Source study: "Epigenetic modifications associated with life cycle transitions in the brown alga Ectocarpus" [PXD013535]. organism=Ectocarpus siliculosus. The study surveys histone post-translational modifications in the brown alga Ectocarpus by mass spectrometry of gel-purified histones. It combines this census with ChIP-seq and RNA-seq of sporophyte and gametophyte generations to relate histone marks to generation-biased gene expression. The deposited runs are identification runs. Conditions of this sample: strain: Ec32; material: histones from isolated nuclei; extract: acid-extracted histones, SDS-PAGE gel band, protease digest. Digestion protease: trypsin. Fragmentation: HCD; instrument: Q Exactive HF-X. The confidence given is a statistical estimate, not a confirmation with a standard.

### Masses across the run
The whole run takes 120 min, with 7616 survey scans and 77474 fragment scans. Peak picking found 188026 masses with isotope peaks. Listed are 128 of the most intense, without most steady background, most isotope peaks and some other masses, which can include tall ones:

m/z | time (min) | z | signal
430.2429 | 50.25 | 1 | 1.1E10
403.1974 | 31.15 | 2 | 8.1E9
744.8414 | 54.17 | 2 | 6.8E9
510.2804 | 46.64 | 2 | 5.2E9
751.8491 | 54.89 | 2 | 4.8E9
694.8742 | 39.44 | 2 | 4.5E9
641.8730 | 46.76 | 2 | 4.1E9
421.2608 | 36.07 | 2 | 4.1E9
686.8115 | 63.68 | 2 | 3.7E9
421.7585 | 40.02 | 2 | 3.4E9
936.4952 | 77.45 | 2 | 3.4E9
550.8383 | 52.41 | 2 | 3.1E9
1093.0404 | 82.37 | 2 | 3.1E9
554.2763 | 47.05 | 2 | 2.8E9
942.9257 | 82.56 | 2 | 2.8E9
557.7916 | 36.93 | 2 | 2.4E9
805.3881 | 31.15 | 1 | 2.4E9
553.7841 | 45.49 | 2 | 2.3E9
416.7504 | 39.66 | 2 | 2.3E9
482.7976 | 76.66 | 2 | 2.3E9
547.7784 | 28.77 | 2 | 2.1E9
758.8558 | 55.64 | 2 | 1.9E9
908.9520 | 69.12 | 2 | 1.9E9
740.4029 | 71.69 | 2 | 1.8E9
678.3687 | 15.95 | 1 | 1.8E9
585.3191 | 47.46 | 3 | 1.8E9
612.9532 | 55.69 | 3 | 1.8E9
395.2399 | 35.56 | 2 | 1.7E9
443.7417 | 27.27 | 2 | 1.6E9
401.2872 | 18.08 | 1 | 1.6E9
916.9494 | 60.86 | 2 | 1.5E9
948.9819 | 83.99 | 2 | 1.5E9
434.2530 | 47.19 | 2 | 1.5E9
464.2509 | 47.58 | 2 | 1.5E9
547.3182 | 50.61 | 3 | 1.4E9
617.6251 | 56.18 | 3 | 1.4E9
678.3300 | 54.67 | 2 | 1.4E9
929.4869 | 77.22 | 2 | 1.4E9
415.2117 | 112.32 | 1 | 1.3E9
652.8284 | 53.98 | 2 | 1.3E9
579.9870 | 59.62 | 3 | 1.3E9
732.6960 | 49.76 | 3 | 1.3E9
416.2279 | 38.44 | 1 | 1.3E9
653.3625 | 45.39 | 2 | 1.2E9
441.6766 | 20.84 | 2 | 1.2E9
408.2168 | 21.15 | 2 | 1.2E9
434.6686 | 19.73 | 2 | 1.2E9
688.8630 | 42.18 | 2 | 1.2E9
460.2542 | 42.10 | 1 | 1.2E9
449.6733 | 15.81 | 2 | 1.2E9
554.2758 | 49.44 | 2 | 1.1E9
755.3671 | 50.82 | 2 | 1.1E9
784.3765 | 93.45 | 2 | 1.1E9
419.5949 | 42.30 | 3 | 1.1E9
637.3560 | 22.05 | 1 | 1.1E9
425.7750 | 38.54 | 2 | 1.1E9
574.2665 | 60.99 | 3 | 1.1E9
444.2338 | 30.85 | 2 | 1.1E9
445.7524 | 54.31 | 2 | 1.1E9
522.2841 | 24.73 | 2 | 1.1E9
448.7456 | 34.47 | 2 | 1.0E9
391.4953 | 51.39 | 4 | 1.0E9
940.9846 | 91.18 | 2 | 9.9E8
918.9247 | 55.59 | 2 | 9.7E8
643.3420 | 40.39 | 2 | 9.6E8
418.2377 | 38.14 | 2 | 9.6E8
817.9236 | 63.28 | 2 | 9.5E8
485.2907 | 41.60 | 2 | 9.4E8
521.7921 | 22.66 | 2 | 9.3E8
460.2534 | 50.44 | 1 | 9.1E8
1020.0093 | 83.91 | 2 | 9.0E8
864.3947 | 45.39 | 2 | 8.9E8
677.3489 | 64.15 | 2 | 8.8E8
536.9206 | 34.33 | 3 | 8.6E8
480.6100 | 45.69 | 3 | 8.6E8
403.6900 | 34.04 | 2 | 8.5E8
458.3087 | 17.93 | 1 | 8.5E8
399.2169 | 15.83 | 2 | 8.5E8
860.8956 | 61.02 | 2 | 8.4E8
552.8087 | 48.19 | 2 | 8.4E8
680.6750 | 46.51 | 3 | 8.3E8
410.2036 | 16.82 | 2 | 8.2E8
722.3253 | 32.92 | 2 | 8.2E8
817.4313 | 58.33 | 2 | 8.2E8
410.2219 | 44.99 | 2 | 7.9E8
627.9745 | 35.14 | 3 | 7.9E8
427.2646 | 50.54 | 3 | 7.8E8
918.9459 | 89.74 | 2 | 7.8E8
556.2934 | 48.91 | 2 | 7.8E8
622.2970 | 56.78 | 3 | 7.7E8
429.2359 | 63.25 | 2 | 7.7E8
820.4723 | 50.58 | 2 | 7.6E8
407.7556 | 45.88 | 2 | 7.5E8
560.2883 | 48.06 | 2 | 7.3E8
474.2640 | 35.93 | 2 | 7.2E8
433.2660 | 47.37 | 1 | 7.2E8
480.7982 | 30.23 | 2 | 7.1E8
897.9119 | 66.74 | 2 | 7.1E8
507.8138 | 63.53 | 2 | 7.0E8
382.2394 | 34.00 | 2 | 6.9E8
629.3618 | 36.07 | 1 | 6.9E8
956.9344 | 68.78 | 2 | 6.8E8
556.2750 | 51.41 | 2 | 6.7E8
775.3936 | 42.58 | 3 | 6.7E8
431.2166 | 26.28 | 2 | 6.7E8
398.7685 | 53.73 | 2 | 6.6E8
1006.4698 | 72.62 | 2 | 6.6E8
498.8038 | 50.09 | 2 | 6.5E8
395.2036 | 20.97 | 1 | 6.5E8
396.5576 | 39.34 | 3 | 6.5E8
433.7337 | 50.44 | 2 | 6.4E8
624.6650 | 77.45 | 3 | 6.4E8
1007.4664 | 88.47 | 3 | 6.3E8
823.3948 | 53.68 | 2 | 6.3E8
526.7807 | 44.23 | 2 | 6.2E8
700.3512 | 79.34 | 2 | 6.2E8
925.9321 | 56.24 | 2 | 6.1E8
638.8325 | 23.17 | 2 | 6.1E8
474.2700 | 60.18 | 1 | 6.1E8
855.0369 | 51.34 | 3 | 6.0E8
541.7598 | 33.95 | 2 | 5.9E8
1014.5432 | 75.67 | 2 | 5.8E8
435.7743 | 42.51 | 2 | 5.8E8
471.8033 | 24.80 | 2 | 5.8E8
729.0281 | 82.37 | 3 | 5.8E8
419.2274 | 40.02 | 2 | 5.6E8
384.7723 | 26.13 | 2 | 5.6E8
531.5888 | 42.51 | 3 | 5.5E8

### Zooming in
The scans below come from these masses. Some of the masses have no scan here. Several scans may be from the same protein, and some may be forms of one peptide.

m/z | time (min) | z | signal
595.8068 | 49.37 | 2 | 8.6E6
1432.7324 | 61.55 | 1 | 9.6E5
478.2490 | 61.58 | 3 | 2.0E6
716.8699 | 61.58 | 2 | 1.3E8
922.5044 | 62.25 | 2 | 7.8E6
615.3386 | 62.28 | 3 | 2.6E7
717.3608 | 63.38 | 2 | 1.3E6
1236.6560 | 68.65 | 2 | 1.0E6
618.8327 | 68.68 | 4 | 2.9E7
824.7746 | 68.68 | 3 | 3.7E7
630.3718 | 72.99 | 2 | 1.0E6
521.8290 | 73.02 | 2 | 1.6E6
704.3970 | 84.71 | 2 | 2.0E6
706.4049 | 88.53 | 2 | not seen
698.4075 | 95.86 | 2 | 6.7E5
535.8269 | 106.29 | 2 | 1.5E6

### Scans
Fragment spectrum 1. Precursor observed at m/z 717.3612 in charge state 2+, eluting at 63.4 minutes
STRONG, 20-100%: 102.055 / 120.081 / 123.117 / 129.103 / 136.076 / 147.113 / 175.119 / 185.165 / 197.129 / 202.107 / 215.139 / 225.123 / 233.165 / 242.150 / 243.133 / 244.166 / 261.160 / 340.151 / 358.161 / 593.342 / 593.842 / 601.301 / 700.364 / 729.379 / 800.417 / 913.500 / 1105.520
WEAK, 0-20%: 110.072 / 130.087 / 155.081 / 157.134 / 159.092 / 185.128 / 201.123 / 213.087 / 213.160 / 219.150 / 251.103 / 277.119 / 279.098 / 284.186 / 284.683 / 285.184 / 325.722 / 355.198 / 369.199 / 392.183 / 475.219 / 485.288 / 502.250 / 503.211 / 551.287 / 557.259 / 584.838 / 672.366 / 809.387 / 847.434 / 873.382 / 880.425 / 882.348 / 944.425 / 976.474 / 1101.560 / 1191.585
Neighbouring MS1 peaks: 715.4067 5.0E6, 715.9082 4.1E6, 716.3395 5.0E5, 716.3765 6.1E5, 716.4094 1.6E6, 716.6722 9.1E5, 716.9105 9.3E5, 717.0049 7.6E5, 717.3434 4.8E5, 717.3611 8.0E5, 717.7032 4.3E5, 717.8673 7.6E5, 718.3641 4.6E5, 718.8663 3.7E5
Annotation: 147.113 (y1+) | 244.166 (y2+) | 502.250 (y4+) | 729.379 (y7+) | 800.417 (y8+) | 913.500 (y9+) | 1191.585 (y11+) | 243.133 (b2+) | 358.161 (b3+) | 129.103 (y1-H2O+) | 130.087 (y1-NH3+) | 355.198 (y3-H2O+) | 225.123 (b2-H2O+) | 340.151 (b3-H2O+) | 503.211 (b4-H2O+) | 102.055 (a1+) | 215.139 (a2+) | 242.150 (internal LAG) | 392.183 (internal LDY) | 136.076 (Imm-Y)
Rank 1: ELDYLAGAVQ[Deamidated]EPK
Conf.: 99%

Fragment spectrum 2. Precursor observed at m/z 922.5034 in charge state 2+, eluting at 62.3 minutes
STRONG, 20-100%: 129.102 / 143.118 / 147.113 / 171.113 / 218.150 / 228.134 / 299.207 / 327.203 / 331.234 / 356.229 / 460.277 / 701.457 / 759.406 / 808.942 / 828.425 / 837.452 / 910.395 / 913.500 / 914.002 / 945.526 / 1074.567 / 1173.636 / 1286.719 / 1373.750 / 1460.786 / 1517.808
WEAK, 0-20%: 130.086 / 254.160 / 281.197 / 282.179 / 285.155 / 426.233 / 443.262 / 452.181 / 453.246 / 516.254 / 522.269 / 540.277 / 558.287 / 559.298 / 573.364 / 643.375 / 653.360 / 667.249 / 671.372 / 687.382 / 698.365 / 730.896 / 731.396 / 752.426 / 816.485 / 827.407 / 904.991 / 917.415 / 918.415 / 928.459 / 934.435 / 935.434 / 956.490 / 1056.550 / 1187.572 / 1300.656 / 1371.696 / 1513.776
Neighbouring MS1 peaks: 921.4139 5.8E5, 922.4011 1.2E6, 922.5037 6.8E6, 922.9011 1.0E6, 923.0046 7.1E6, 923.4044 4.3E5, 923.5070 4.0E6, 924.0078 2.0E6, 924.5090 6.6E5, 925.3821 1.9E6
Annotation: 147.113 (y1+) | 218.150 (y2+) | 331.234 (y3+) | 460.277 (y4+) | 573.364 (y5+) | 701.457 (y6+) | 816.485 (y7+) | 945.526 (y8+) | 1074.567 (y9+) | 1173.636 (y10+) | 1286.719 (y11+) | 1373.750 (y12+) | 687.382 (y12++) | 1460.786 (y13+) | 730.896 (y13++) | 1517.808 (y14+) | 759.406 (y14++) | 808.942 (y15++) | 837.452 (y16++) | 171.113 (b2+) | 228.134 (b3+) | 327.203 (b4+) | 558.287 (b7+) | 671.372 (b8+) | 1513.776 (b15+) | 129.102 (y1-H2O+) | 130.086 (y1-NH3+) | 1056.550 (y9-H2O+) | 453.246 (b6-H2O+) | 540.277 (b7-H2O+) | 653.360 (b8-H2O+) | 752.426 (b9-H2O+) | 143.118 (a2+) | 299.207 (a4+) | 643.375 (a8+) | 913.500 (parent-H2O++) | 731.396 (y13++ M+1) | 914.002 (parent-H2O++ M+1)
Rank 1: GLGVGSSLVEEDKLELAK
Conf.: 99%

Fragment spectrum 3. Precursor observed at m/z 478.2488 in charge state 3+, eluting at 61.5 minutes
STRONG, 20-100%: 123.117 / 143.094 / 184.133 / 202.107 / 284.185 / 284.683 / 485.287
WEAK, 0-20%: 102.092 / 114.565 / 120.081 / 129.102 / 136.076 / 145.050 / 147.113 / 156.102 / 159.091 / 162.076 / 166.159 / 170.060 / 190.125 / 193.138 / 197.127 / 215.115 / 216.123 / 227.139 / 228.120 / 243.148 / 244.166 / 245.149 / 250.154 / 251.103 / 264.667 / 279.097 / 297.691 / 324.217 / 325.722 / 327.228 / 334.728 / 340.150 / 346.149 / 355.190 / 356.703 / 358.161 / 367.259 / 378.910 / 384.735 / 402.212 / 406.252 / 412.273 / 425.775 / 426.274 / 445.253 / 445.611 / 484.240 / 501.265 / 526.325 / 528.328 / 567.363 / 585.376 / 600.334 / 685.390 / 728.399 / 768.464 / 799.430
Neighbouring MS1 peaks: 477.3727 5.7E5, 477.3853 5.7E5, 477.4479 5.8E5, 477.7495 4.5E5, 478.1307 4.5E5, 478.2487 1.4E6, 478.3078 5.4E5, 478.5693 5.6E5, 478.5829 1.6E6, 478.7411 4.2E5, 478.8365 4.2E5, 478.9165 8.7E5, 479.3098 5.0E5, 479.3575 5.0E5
Compared with scan 1, the neutral mass is about 0.98 Da lighter. Shared peaks include that scan's b3+, y1+ and y2+. Shifted by that mass: that scan's y4+ to 501.265, y7+ to 728.399, y8+ to 799.430.
Annotation: 147.113 (y1+) | 244.166 (y2+) | 501.265 (y4+) | 600.334 (y5+) | 728.399 (y7+) | 799.430 (y8+) | 358.161 (b3+) | 129.102 (y1-H2O+) | 227.139 (y2-NH3+) | 484.240 (y4-NH3+) | 340.150 (b3-H2O+) | 136.076 (Imm-Y)
Rank 1: ELDYLAGAVQEPK
Conf.: 90%

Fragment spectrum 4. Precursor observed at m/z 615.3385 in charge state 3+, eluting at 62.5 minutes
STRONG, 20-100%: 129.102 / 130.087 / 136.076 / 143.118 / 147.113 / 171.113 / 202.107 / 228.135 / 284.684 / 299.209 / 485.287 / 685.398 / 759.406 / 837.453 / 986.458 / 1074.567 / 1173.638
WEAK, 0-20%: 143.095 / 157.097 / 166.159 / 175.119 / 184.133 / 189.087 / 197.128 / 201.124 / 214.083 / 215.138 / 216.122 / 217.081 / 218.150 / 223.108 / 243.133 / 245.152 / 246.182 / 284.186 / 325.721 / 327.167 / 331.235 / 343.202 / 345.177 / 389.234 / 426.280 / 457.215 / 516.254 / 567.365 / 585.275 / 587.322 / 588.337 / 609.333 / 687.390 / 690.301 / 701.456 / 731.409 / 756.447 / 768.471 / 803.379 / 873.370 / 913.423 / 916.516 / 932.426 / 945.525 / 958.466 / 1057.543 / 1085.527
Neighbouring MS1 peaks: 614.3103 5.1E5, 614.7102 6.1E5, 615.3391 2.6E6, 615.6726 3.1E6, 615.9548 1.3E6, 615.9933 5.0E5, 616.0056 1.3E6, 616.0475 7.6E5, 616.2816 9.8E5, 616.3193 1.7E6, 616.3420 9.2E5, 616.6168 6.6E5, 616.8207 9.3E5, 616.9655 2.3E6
The same neutral mass as scan 2, at another charge and at about the same time. Shared peaks include that scan's y2+, y3+, y6+, y8+, y9+, y10+, y14++ and y16++.
Annotation: 147.113 (y1+) | 218.150 (y2+) | 331.235 (y3+) | 701.456 (y6+) | 945.525 (y8+) | 1074.567 (y9+) | 1173.638 (y10+) | 587.322 (y10++) | 759.406 (y14++) | 837.453 (y16++) | 171.113 (b2+) | 228.135 (b3+) | 129.102 (y1-H2O+) | 130.087 (y1-NH3+) | 201.124 (y2-NH3+) | 1057.543 (y9-NH3+) | 143.118 (a2+) | 609.333 (parent-H2O+++) | 157.097 (internal GV) | 215.138 (internal LE-CO) | 243.133 (internal LE) | 345.177 (internal GSSL)
Rank 1: GLGVGSSLVEEDKLELAK
Conf.: 99%

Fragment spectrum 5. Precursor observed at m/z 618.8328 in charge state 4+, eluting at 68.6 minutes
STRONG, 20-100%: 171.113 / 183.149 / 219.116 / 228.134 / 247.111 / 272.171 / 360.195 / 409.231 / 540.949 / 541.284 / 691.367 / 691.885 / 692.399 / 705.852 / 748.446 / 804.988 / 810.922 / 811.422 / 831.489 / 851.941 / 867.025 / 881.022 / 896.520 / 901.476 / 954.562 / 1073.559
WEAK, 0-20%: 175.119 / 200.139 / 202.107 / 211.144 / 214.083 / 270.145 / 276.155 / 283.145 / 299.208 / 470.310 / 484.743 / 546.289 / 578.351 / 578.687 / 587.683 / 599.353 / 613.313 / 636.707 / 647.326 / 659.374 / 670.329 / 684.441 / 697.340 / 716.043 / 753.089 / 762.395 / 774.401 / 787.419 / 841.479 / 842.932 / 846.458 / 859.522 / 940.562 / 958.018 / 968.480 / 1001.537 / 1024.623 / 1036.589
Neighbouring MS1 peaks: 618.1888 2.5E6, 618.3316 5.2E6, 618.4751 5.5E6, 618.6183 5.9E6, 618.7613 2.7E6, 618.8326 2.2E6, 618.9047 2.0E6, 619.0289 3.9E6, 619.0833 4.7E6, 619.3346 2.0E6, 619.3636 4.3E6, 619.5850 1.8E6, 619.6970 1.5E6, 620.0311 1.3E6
Relative to scan 4, this peptide measures about 628.31 Da heavier. The peaks in common include that scan's b2+ and b3+. Moved by the same mass, divided by the ion's charge: that scan's y2+ to 846.458 (y7+ here), y10++ to 901.476 (y15++ here), y14++ to 1073.559 (y19++ here).
Annotation: 276.155 (y2+) | 647.326 (y5+) | 846.458 (y7+) | 787.419 (y13++) | 851.941 (y14++) | 901.476 (y15++) | 958.018 (y16++) | 1001.537 (y17++) | 1073.559 (y19++) | 716.043 (y19+++) | 171.113 (b2+) | 228.134 (b3+) | 842.932 (y14-H2O++) | 200.139 (a3+)
Rank 1: GLGVGSSLVEEDKLELAKELEEK
Conf.: 99%
Likely co-fragmented peptide: M[Oxidation]VLLSSLAKPDLTPVVR (3+), giving 175.119 (y1+) | 247.111 (b2+) | 360.195 (b3+) | 470.310 (y4+) | 684.441 (y6+) | 896.520 (y8+)

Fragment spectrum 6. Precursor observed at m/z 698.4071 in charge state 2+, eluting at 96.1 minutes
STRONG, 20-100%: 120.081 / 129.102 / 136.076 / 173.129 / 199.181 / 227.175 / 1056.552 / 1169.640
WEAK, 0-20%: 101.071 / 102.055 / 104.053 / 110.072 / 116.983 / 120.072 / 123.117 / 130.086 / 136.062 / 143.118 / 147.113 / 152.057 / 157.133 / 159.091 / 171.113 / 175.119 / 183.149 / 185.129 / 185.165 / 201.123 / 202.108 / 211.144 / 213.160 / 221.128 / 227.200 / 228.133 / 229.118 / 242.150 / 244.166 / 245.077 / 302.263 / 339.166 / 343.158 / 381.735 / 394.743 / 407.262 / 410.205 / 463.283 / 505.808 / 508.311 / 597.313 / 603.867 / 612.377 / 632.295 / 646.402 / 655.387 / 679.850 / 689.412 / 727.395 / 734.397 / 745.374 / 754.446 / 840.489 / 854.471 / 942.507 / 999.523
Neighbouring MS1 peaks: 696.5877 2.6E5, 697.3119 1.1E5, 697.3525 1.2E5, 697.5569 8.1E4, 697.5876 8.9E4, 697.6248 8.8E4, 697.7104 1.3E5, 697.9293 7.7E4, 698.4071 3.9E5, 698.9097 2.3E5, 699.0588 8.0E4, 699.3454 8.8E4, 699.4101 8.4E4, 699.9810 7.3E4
Annotation: 147.113 (y1+) | 407.262 (y3+) | 508.311 (y4+) | 655.387 (y5+) | 754.446 (y6+) | 942.507 (y8+) | 999.523 (y9+) | 1056.552 (y10+) | 1169.640 (y11+) | 227.175 (b2+) | 129.102 (y1-H2O+) | 130.086 (y1-NH3+) | 199.181 (a2+) | 689.412 (parent-H2O++) | 143.118 (internal IG-CO) | 171.113 (internal IG) | 228.133 (internal IGG) | 104.053 (Imm-M) | 120.081 (Imm-F)
Rank 1: LIIGGGMVFTFLK
Conf.: 99%

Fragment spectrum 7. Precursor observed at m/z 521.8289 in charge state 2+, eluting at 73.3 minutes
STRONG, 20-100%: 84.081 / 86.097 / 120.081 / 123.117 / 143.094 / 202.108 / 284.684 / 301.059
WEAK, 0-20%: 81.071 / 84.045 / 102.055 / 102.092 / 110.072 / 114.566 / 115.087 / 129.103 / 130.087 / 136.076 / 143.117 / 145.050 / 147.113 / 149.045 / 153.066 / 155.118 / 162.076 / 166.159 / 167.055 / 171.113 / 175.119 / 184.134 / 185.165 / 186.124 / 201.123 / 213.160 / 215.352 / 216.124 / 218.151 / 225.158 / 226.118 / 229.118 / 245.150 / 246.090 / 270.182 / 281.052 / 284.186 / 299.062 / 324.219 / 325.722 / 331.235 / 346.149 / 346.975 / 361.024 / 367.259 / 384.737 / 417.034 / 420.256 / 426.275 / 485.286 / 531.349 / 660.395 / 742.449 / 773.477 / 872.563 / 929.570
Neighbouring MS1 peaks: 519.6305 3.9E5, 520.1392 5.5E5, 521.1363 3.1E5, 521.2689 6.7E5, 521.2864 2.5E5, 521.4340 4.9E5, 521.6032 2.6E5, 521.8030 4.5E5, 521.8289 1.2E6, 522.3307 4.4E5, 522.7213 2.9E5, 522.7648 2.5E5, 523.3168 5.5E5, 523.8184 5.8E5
Annotation: 147.113 (y1+) | 218.151 (y2+) | 331.235 (y3+) | 531.349 (y5+) | 660.395 (y6+) | 773.477 (y7+) | 929.570 (y9+) | 171.113 (b2+) | 270.182 (b3+) | 129.103 (y1-H2O+) | 130.087 (y1-NH3+) | 201.123 (y2-NH3+) | 143.117 (a2+) | 84.045 (Imm-E-H2O) | 84.081 (Imm-K-NH3) | 86.097 (Imm-L/I) | 102.055 (Imm-E)
Rank 1: IGVIESLLAK
Conf.: 99%

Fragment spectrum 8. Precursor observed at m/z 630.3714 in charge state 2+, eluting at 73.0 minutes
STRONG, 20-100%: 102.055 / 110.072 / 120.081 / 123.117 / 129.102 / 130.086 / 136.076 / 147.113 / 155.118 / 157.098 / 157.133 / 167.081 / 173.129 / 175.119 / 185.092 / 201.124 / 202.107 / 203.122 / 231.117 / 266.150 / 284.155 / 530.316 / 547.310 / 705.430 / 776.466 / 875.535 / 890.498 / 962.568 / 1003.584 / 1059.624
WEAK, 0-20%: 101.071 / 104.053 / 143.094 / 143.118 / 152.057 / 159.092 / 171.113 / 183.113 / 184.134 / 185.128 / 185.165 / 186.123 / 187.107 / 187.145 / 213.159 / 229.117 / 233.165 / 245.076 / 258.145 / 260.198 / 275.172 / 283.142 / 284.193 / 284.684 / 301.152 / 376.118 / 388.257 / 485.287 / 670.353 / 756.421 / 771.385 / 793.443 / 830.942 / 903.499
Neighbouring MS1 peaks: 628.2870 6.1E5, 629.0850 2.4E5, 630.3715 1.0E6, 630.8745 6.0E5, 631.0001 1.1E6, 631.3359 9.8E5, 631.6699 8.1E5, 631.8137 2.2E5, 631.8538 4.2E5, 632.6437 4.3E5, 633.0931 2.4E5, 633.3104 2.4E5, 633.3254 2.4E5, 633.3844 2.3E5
Annotation: 147.113 (y1+) | 275.172 (y2+) | 388.257 (y3+) | 705.430 (y6+) | 776.466 (y7+) | 875.535 (y8+) | 962.568 (y9+) | 1059.624 (y10+) | 530.316 (y10++) | 201.124 (b2+) | 129.102 (y1-H2O+) | 130.086 (y1-NH3+) | 258.145 (y2-NH3+) | 183.113 (b2-H2O+) | 173.129 (a2+) | 101.071 (Imm-Q) | 120.081 (Imm-F)
Rank 1: LSPSVAGFLLQK
Conf.: 99%

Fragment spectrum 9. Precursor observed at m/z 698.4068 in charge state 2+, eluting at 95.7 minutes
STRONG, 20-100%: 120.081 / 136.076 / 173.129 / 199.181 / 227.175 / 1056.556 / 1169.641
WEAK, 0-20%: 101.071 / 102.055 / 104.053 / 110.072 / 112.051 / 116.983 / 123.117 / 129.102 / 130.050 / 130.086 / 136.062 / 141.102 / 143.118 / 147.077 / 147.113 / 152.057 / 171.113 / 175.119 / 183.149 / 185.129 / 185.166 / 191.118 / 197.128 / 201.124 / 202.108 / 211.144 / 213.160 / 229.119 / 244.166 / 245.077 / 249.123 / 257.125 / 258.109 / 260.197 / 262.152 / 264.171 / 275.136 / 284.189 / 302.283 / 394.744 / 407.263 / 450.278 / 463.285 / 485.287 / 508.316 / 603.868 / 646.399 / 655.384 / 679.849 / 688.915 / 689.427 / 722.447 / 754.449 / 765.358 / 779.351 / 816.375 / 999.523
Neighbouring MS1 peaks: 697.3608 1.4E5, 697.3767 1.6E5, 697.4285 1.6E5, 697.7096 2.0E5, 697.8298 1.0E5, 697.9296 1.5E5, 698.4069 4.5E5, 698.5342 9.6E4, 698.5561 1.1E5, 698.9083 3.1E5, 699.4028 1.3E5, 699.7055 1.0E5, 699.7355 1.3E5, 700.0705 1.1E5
The same precursor as scan 6 and at about the same time. Recurring here: scan 6's b2+, y1+, y3+, y4+, y5+, y6+, y10+ and y11+.
Annotation: 147.113 (y1+) | 260.197 (y2+) | 407.263 (y3+) | 508.316 (y4+) | 655.384 (y5+) | 754.449 (y6+) | 1056.556 (y10+) | 1169.641 (y11+) | 227.175 (b2+) | 129.102 (y1-H2O+) | 130.086 (y1-NH3+) | 199.181 (a2+) | 143.118 (internal IG-CO) | 171.113 (internal IG) | 249.123 (internal FT) | 104.053 (Imm-M) | 120.081 (Imm-F)
Rank 1: LIIGGGMVFTFLK
Conf.: 99%

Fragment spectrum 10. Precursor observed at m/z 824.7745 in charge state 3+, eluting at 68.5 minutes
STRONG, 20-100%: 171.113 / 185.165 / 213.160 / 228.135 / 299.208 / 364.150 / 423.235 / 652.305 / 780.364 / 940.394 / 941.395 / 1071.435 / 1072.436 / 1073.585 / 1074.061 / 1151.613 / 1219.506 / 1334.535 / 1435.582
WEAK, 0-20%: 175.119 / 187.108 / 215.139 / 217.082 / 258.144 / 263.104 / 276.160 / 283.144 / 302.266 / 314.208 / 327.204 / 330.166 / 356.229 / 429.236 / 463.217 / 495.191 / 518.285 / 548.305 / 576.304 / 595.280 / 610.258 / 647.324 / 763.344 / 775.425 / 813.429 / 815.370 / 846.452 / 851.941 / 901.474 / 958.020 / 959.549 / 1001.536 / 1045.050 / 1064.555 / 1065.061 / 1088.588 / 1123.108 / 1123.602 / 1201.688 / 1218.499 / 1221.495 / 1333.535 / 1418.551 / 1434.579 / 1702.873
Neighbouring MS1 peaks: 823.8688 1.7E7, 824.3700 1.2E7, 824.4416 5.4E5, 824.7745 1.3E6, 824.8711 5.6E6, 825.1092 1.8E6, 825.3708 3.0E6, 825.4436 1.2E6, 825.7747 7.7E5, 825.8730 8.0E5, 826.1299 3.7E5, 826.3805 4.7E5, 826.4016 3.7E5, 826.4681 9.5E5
The same neutral mass as scan 5, in a different charge state and at about the same time. The peaks in common include scan 5's b3+, y2+, y5+, y7+, y14++, y15++, y16++ and y17++.
Annotation: 276.160 (y2+) | 518.285 (y4+) | 647.324 (y5+) | 775.425 (y6+) | 846.452 (y7+) | 959.549 (y8+) | 1088.588 (y9+) | 1201.688 (y10+) | 1702.873 (y14+) | 851.941 (y14++) | 901.474 (y15++) | 958.020 (y16++) | 1001.536 (y17++) | 1045.050 (y18++) | 1123.108 (y20++) | 1151.613 (y21++) | 171.113 (b2+) | 228.135 (b3+) | 327.204 (b4+) | 258.144 (y2-H2O+) | 1064.555 (y19-H2O++) | 1065.061 (y19-NH3++) | 299.208 (a4+) | 1123.602 (y20++ M+1)
Rank 1: GLGVGSSLVEEDKLELAKELEEK
Conf.: 99%
Likely co-fragmented peptide: VITDFMC[Carbamidomethyl]QGGDFTR (2+), giving 175.119 (y1+) | 213.160 (b2+) | 314.208 (b3+) | 423.235 (y3+) | 429.236 (b4+) | 576.304 (b5+) | 652.305 (y6+) | 780.364 (y7+) | 940.394 (y8+) | 1071.435 (y9+) | 1218.499 (y10+) | 1333.535 (y11+) | 1434.579 (y12+)

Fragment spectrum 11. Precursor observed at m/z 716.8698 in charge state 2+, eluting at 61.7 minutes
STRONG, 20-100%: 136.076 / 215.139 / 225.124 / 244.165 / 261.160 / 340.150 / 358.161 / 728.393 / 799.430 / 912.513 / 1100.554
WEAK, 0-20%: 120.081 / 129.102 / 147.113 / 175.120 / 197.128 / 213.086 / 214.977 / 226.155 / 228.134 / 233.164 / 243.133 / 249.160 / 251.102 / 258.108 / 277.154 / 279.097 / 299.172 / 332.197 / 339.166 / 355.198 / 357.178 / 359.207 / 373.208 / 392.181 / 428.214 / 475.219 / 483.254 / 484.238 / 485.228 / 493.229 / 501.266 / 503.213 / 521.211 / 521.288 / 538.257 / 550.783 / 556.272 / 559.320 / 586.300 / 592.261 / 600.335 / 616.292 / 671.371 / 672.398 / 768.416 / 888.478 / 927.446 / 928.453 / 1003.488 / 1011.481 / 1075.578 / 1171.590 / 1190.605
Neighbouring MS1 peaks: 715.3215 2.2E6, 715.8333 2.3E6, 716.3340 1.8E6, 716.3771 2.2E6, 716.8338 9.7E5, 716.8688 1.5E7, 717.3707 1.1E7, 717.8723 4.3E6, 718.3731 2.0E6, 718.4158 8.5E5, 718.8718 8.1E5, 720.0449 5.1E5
Same neutral mass as scan 3, at another charge and at about the same time. The peaks in common include that scan's b3+, y1+, y2+, y4+, y5+, y7+ and y8+.
Annotation: 147.113 (y1+) | 244.165 (y2+) | 373.208 (y3+) | 501.266 (y4+) | 600.335 (y5+) | 671.371 (y6+) | 728.393 (y7+) | 799.430 (y8+) | 912.513 (y9+) | 1075.578 (y10+) | 1190.605 (y11+) | 243.133 (b2+) | 358.161 (b3+) | 129.102 (y1-H2O+) | 226.155 (y2-H2O+) | 355.198 (y3-H2O+) | 483.254 (y4-H2O+) | 484.238 (y4-NH3+) | 225.124 (b2-H2O+) | 340.150 (b3-H2O+) | 503.213 (b4-H2O+) | 616.292 (b5-H2O+) | 215.139 (a2+) | 228.134 (internal VQ) | 249.160 (internal YL-CO) | 251.102 (internal DY-CO) | 258.108 (internal QE) | 277.154 (internal YL) | 279.097 (internal DY) | 299.172 (internal AVQ) | 339.166 (internal VQE-H2O) | 357.178 (internal VQE) | 392.181 (internal LDY) | 428.214 (internal AVQE) | 136.076 (Imm-Y)
Rank 1: ELDYLAGAVQEPK
Conf.: 99%
Likely co-fragmented peptide: FLAPDSEITVSPR (2+), giving 175.120 (y1+) | 261.160 (b2+) | 332.197 (b3+) | 559.320 (y5+) | 672.398 (y6+) | 888.478 (y8+) | 1100.554 (y10+) | 1171.590 (y11+)

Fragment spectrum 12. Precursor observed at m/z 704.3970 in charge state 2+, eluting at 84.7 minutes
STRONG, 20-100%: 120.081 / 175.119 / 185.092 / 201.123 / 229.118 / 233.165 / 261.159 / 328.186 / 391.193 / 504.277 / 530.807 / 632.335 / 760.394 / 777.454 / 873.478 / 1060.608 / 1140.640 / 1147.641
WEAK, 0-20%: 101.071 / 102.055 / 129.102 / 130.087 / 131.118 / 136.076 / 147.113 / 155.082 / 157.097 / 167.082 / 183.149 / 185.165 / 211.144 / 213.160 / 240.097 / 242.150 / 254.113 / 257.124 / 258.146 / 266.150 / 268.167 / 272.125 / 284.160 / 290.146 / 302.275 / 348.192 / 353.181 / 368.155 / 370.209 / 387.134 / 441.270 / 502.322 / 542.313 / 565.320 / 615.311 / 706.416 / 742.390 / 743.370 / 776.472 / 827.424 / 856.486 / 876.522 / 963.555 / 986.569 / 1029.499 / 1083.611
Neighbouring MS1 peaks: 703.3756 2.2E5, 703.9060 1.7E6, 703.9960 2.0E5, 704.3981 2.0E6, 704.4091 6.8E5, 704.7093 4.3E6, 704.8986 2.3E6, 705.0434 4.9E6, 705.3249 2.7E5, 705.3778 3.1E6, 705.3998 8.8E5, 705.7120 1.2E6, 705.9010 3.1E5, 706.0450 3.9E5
Annotation: 147.113 (y1+) | 502.322 (y4+) | 706.416 (y6+) | 777.454 (y7+) | 876.522 (y8+) | 963.555 (y9+) | 1060.608 (y10+) | 530.807 (y10++) | 1147.641 (y11+) | 261.159 (b2+) | 348.192 (b3+) | 129.102 (y1-H2O+) | 130.087 (y1-NH3+) | 258.146 (y2-H2O+) | 565.320 (y11-H2O++) | 233.165 (a2+) | 254.113 (internal SPS-H2O) | 266.150 (internal PSV-H2O) | 272.125 (internal SPS) | 284.160 (internal PSV) | 120.081 (Imm-F)
Rank 1: FLSPSVAGFLLQ[Deamidated]K
Conf.: 98%

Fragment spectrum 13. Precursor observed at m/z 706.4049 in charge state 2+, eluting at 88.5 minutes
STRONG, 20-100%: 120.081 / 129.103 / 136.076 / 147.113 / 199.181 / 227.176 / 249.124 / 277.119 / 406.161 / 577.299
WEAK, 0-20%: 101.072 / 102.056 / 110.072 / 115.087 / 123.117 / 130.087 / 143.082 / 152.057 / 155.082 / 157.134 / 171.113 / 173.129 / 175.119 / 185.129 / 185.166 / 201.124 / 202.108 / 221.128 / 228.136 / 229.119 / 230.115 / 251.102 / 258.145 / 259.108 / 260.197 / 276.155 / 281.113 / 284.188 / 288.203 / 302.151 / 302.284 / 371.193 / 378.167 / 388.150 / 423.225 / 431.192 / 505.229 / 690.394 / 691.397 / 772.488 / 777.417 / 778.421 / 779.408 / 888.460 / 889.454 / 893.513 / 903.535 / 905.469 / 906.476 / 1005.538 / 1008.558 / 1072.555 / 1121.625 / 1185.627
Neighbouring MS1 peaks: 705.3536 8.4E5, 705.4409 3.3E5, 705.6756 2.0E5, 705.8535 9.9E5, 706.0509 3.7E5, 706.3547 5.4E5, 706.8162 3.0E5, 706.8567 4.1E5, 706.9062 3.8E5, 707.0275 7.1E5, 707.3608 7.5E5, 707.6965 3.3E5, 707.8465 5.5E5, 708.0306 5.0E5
Compared with scan 6, the neutral mass is about 16.00 Da heavier. The peaks in common include that scan's b2+ and y1+. Shifted by that mass: that scan's y10+ to 1072.555, y11+ to 1185.627.
Annotation: 147.113 (y1+) | 260.197 (y2+) | 1072.555 (y10+) | 1185.627 (y11+) | 227.176 (b2+) | 1005.538 (b10+) | 129.103 (y1-H2O+) | 130.087 (y1-NH3+) | 1008.558 (y10-CH4SO+) | 199.181 (a2+) | 228.136 (internal IGG) | 120.081 (Imm-F)
Rank 1: LIIGGGM[Oxidation]VFTFLK
Conf.: 90%

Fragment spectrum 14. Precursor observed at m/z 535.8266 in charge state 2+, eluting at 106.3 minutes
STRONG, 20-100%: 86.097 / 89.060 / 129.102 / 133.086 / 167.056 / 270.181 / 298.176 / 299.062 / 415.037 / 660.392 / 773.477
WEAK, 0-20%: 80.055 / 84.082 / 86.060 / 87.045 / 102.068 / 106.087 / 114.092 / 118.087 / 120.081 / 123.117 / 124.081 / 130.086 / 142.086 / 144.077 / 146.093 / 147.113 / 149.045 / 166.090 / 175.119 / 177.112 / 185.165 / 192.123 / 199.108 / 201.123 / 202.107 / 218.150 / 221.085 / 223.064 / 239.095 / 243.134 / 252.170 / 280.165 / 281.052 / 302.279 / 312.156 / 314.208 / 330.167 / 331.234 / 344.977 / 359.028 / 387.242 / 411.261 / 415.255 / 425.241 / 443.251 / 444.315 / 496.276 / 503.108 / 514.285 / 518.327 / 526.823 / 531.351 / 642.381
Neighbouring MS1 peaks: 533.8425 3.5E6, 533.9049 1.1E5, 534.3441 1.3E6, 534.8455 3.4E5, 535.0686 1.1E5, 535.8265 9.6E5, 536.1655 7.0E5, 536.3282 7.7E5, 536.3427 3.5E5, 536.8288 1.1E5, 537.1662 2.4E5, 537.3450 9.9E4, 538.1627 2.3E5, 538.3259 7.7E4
Relative to scan 7, this peptide measures about 28.00 Da heavier. The peaks in common include that scan's y1+, y2+, y3+, y5+, y6+ and y7+. Moved by the same mass: scan 7's b2+ to 199.108, b3+ to 298.176.
Annotation: 147.113 (y1+) | 218.150 (y2+) | 331.234 (y3+) | 444.315 (y4+) | 531.351 (y5+) | 660.392 (y6+) | 773.477 (y7+) | 387.242 (y7++) | 142.086 (b1+) | 199.108 (b2+) | 298.176 (b3+) | 411.261 (b4+) | 129.102 (y1-H2O+) | 130.086 (y1-NH3+) | 201.123 (y2-NH3+) | 314.208 (y3-NH3+) | 642.381 (y6-H2O+) | 280.165 (b3-H2O+) | 114.092 (a1+) | 270.181 (a3+) | 526.823 (parent-H2O++) | 243.134 (internal IE) | 312.156 (internal IES-H2O) | 330.167 (internal IES) | 443.251 (internal IESL) | 84.082 (Imm-K-NH3) | 86.097 (Imm-L/I)
Rank 1: [Formyl]-IGVIESLLAK
Conf.: 85%

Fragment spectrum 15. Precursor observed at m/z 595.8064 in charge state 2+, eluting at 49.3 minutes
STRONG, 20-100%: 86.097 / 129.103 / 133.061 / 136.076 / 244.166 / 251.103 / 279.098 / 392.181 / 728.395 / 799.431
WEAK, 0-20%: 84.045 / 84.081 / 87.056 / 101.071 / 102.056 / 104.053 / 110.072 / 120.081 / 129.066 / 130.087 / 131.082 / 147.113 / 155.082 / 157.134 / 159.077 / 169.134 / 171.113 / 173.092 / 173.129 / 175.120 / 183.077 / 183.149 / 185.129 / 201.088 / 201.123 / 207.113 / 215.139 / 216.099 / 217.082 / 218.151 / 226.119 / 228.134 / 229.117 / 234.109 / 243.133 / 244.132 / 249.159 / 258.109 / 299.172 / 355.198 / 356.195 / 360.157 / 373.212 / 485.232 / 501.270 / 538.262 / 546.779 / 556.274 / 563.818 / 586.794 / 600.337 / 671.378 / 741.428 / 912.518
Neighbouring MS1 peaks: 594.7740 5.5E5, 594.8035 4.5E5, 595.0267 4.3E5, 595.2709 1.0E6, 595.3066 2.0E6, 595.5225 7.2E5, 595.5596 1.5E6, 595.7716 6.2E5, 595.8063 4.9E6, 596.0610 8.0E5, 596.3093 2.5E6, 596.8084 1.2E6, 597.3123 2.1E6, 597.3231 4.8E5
Relative to scan 3, this peptide measures about 242.13 Da lighter. Recurring here: scan 3's y1+, y2+, y4+, y5+, y7+ and y8+.
Annotation: 147.113 (y1+) | 244.166 (y2+) | 373.212 (y3+) | 501.270 (y4+) | 600.337 (y5+) | 671.378 (y6+) | 728.395 (y7+) | 799.431 (y8+) | 912.518 (y9+) | 279.098 (b2+) | 392.181 (b3+) | 129.103 (y1-H2O+) | 130.087 (y1-NH3+) | 355.198 (y3-H2O+) | 251.103 (a2+) | 129.066 (internal AG) | 157.134 (internal LA-CO) | 171.113 (internal AV) | 185.129 (internal LA) | 228.134 (internal VQ) | 258.109 (internal QE) | 299.172 (internal AVQ) | 356.195 (internal GAVQ) | 84.045 (Imm-E-H2O) | 84.081 (Imm-K-NH3) | 86.097 (Imm-L/I) | 101.071 (Imm-Q) | 102.056 (Imm-E) | 136.076 (Imm-Y)
Rank 1: DYLAGAVQEPK
Conf.: 99%

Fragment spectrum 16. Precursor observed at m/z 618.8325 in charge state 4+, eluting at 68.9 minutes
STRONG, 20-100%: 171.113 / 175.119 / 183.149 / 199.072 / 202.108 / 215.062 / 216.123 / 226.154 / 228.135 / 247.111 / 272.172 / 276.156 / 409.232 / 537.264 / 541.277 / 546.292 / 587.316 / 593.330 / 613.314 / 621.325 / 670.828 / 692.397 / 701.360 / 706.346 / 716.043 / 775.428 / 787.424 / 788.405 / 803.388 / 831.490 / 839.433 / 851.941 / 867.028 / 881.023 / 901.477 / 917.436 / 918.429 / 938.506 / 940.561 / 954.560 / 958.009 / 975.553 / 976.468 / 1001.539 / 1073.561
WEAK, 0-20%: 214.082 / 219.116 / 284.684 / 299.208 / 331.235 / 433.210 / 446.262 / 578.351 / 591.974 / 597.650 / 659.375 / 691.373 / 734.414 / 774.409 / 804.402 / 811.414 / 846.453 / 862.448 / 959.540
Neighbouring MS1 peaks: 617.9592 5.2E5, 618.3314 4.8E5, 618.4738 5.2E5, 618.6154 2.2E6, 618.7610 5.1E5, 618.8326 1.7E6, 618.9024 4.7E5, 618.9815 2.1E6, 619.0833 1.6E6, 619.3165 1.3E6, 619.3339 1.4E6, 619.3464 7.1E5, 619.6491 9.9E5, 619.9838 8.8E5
The same neutral mass as scan 10, in a different charge state and at about the same time. The peaks in common include scan 10's y2+, y6+, y7+, y8+, y14++, y15++, y16++ and y17++.
Annotation: 276.156 (y2+) | 775.428 (y6+) | 846.453 (y7+) | 959.540 (y8+) | 787.424 (y13++) | 851.941 (y14++) | 901.477 (y15++) | 958.009 (y16++) | 1001.539 (y17++) | 1073.561 (y19++) | 716.043 (y19+++) | 171.113 (b2+) | 228.135 (b3+)
Rank 1: GLGVGSSLVEEDKLELAKELEEK
Conf.: 99%

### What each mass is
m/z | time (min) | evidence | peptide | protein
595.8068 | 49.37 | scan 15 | DYLAGAVQEPK | Phosphoglycerate kinase (D8LFP9)
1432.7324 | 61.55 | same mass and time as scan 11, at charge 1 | ELDYLAGAVQEPK | Phosphoglycerate kinase (D8LFP9)
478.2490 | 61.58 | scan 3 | ELDYLAGAVQEPK | Phosphoglycerate kinase (D8LFP9)
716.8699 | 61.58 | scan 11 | ELDYLAGAVQEPK | Phosphoglycerate kinase (D8LFP9)
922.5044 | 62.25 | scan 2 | GLGVGSSLVEEDKLELAK | Phosphoglycerate kinase (D8LFP9)
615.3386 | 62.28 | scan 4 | GLGVGSSLVEEDKLELAK | Phosphoglycerate kinase (D8LFP9)
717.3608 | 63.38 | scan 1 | ELDYLAGAVQ[Deamidated]EPK | Phosphoglycerate kinase (D8LFP9)
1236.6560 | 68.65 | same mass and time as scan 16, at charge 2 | GLGVGSSLVEEDKLELAKELEEK | Phosphoglycerate kinase (D8LFP9)
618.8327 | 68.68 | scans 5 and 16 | GLGVGSSLVEEDKLELAKELEEK | Phosphoglycerate kinase (D8LFP9)
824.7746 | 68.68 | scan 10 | GLGVGSSLVEEDKLELAKELEEK | Phosphoglycerate kinase (D8LFP9)
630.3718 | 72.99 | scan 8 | LSPSVAGFLLQK | Phosphoglycerate kinase (D8LFP9)
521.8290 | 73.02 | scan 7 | IGVIESLLAK | Phosphoglycerate kinase (D8LFP9)
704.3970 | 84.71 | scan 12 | FLSPSVAGFLLQ[Deamidated]K | Phosphoglycerate kinase (D8LFP9)
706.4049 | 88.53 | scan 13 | LIIGGGM[Oxidation]VFTFLK | Phosphoglycerate kinase (D8LFP9)
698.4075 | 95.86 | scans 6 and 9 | LIIGGGMVFTFLK | Phosphoglycerate kinase (D8LFP9)
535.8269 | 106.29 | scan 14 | [Formyl]-IGVIESLLAK | Phosphoglycerate kinase (D8LFP9)

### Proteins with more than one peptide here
- Scans 1, 2, 3, 4, 5, 6, 7, 8, 9, 10, 11, 12, 13, 14, 15 and 16: 8 peptides of Phosphoglycerate kinase (Esi_0151_0005, D8LFP9). These scans cover residues 209-234, 250-259, 263-275 and 278-300 of its 444 residues.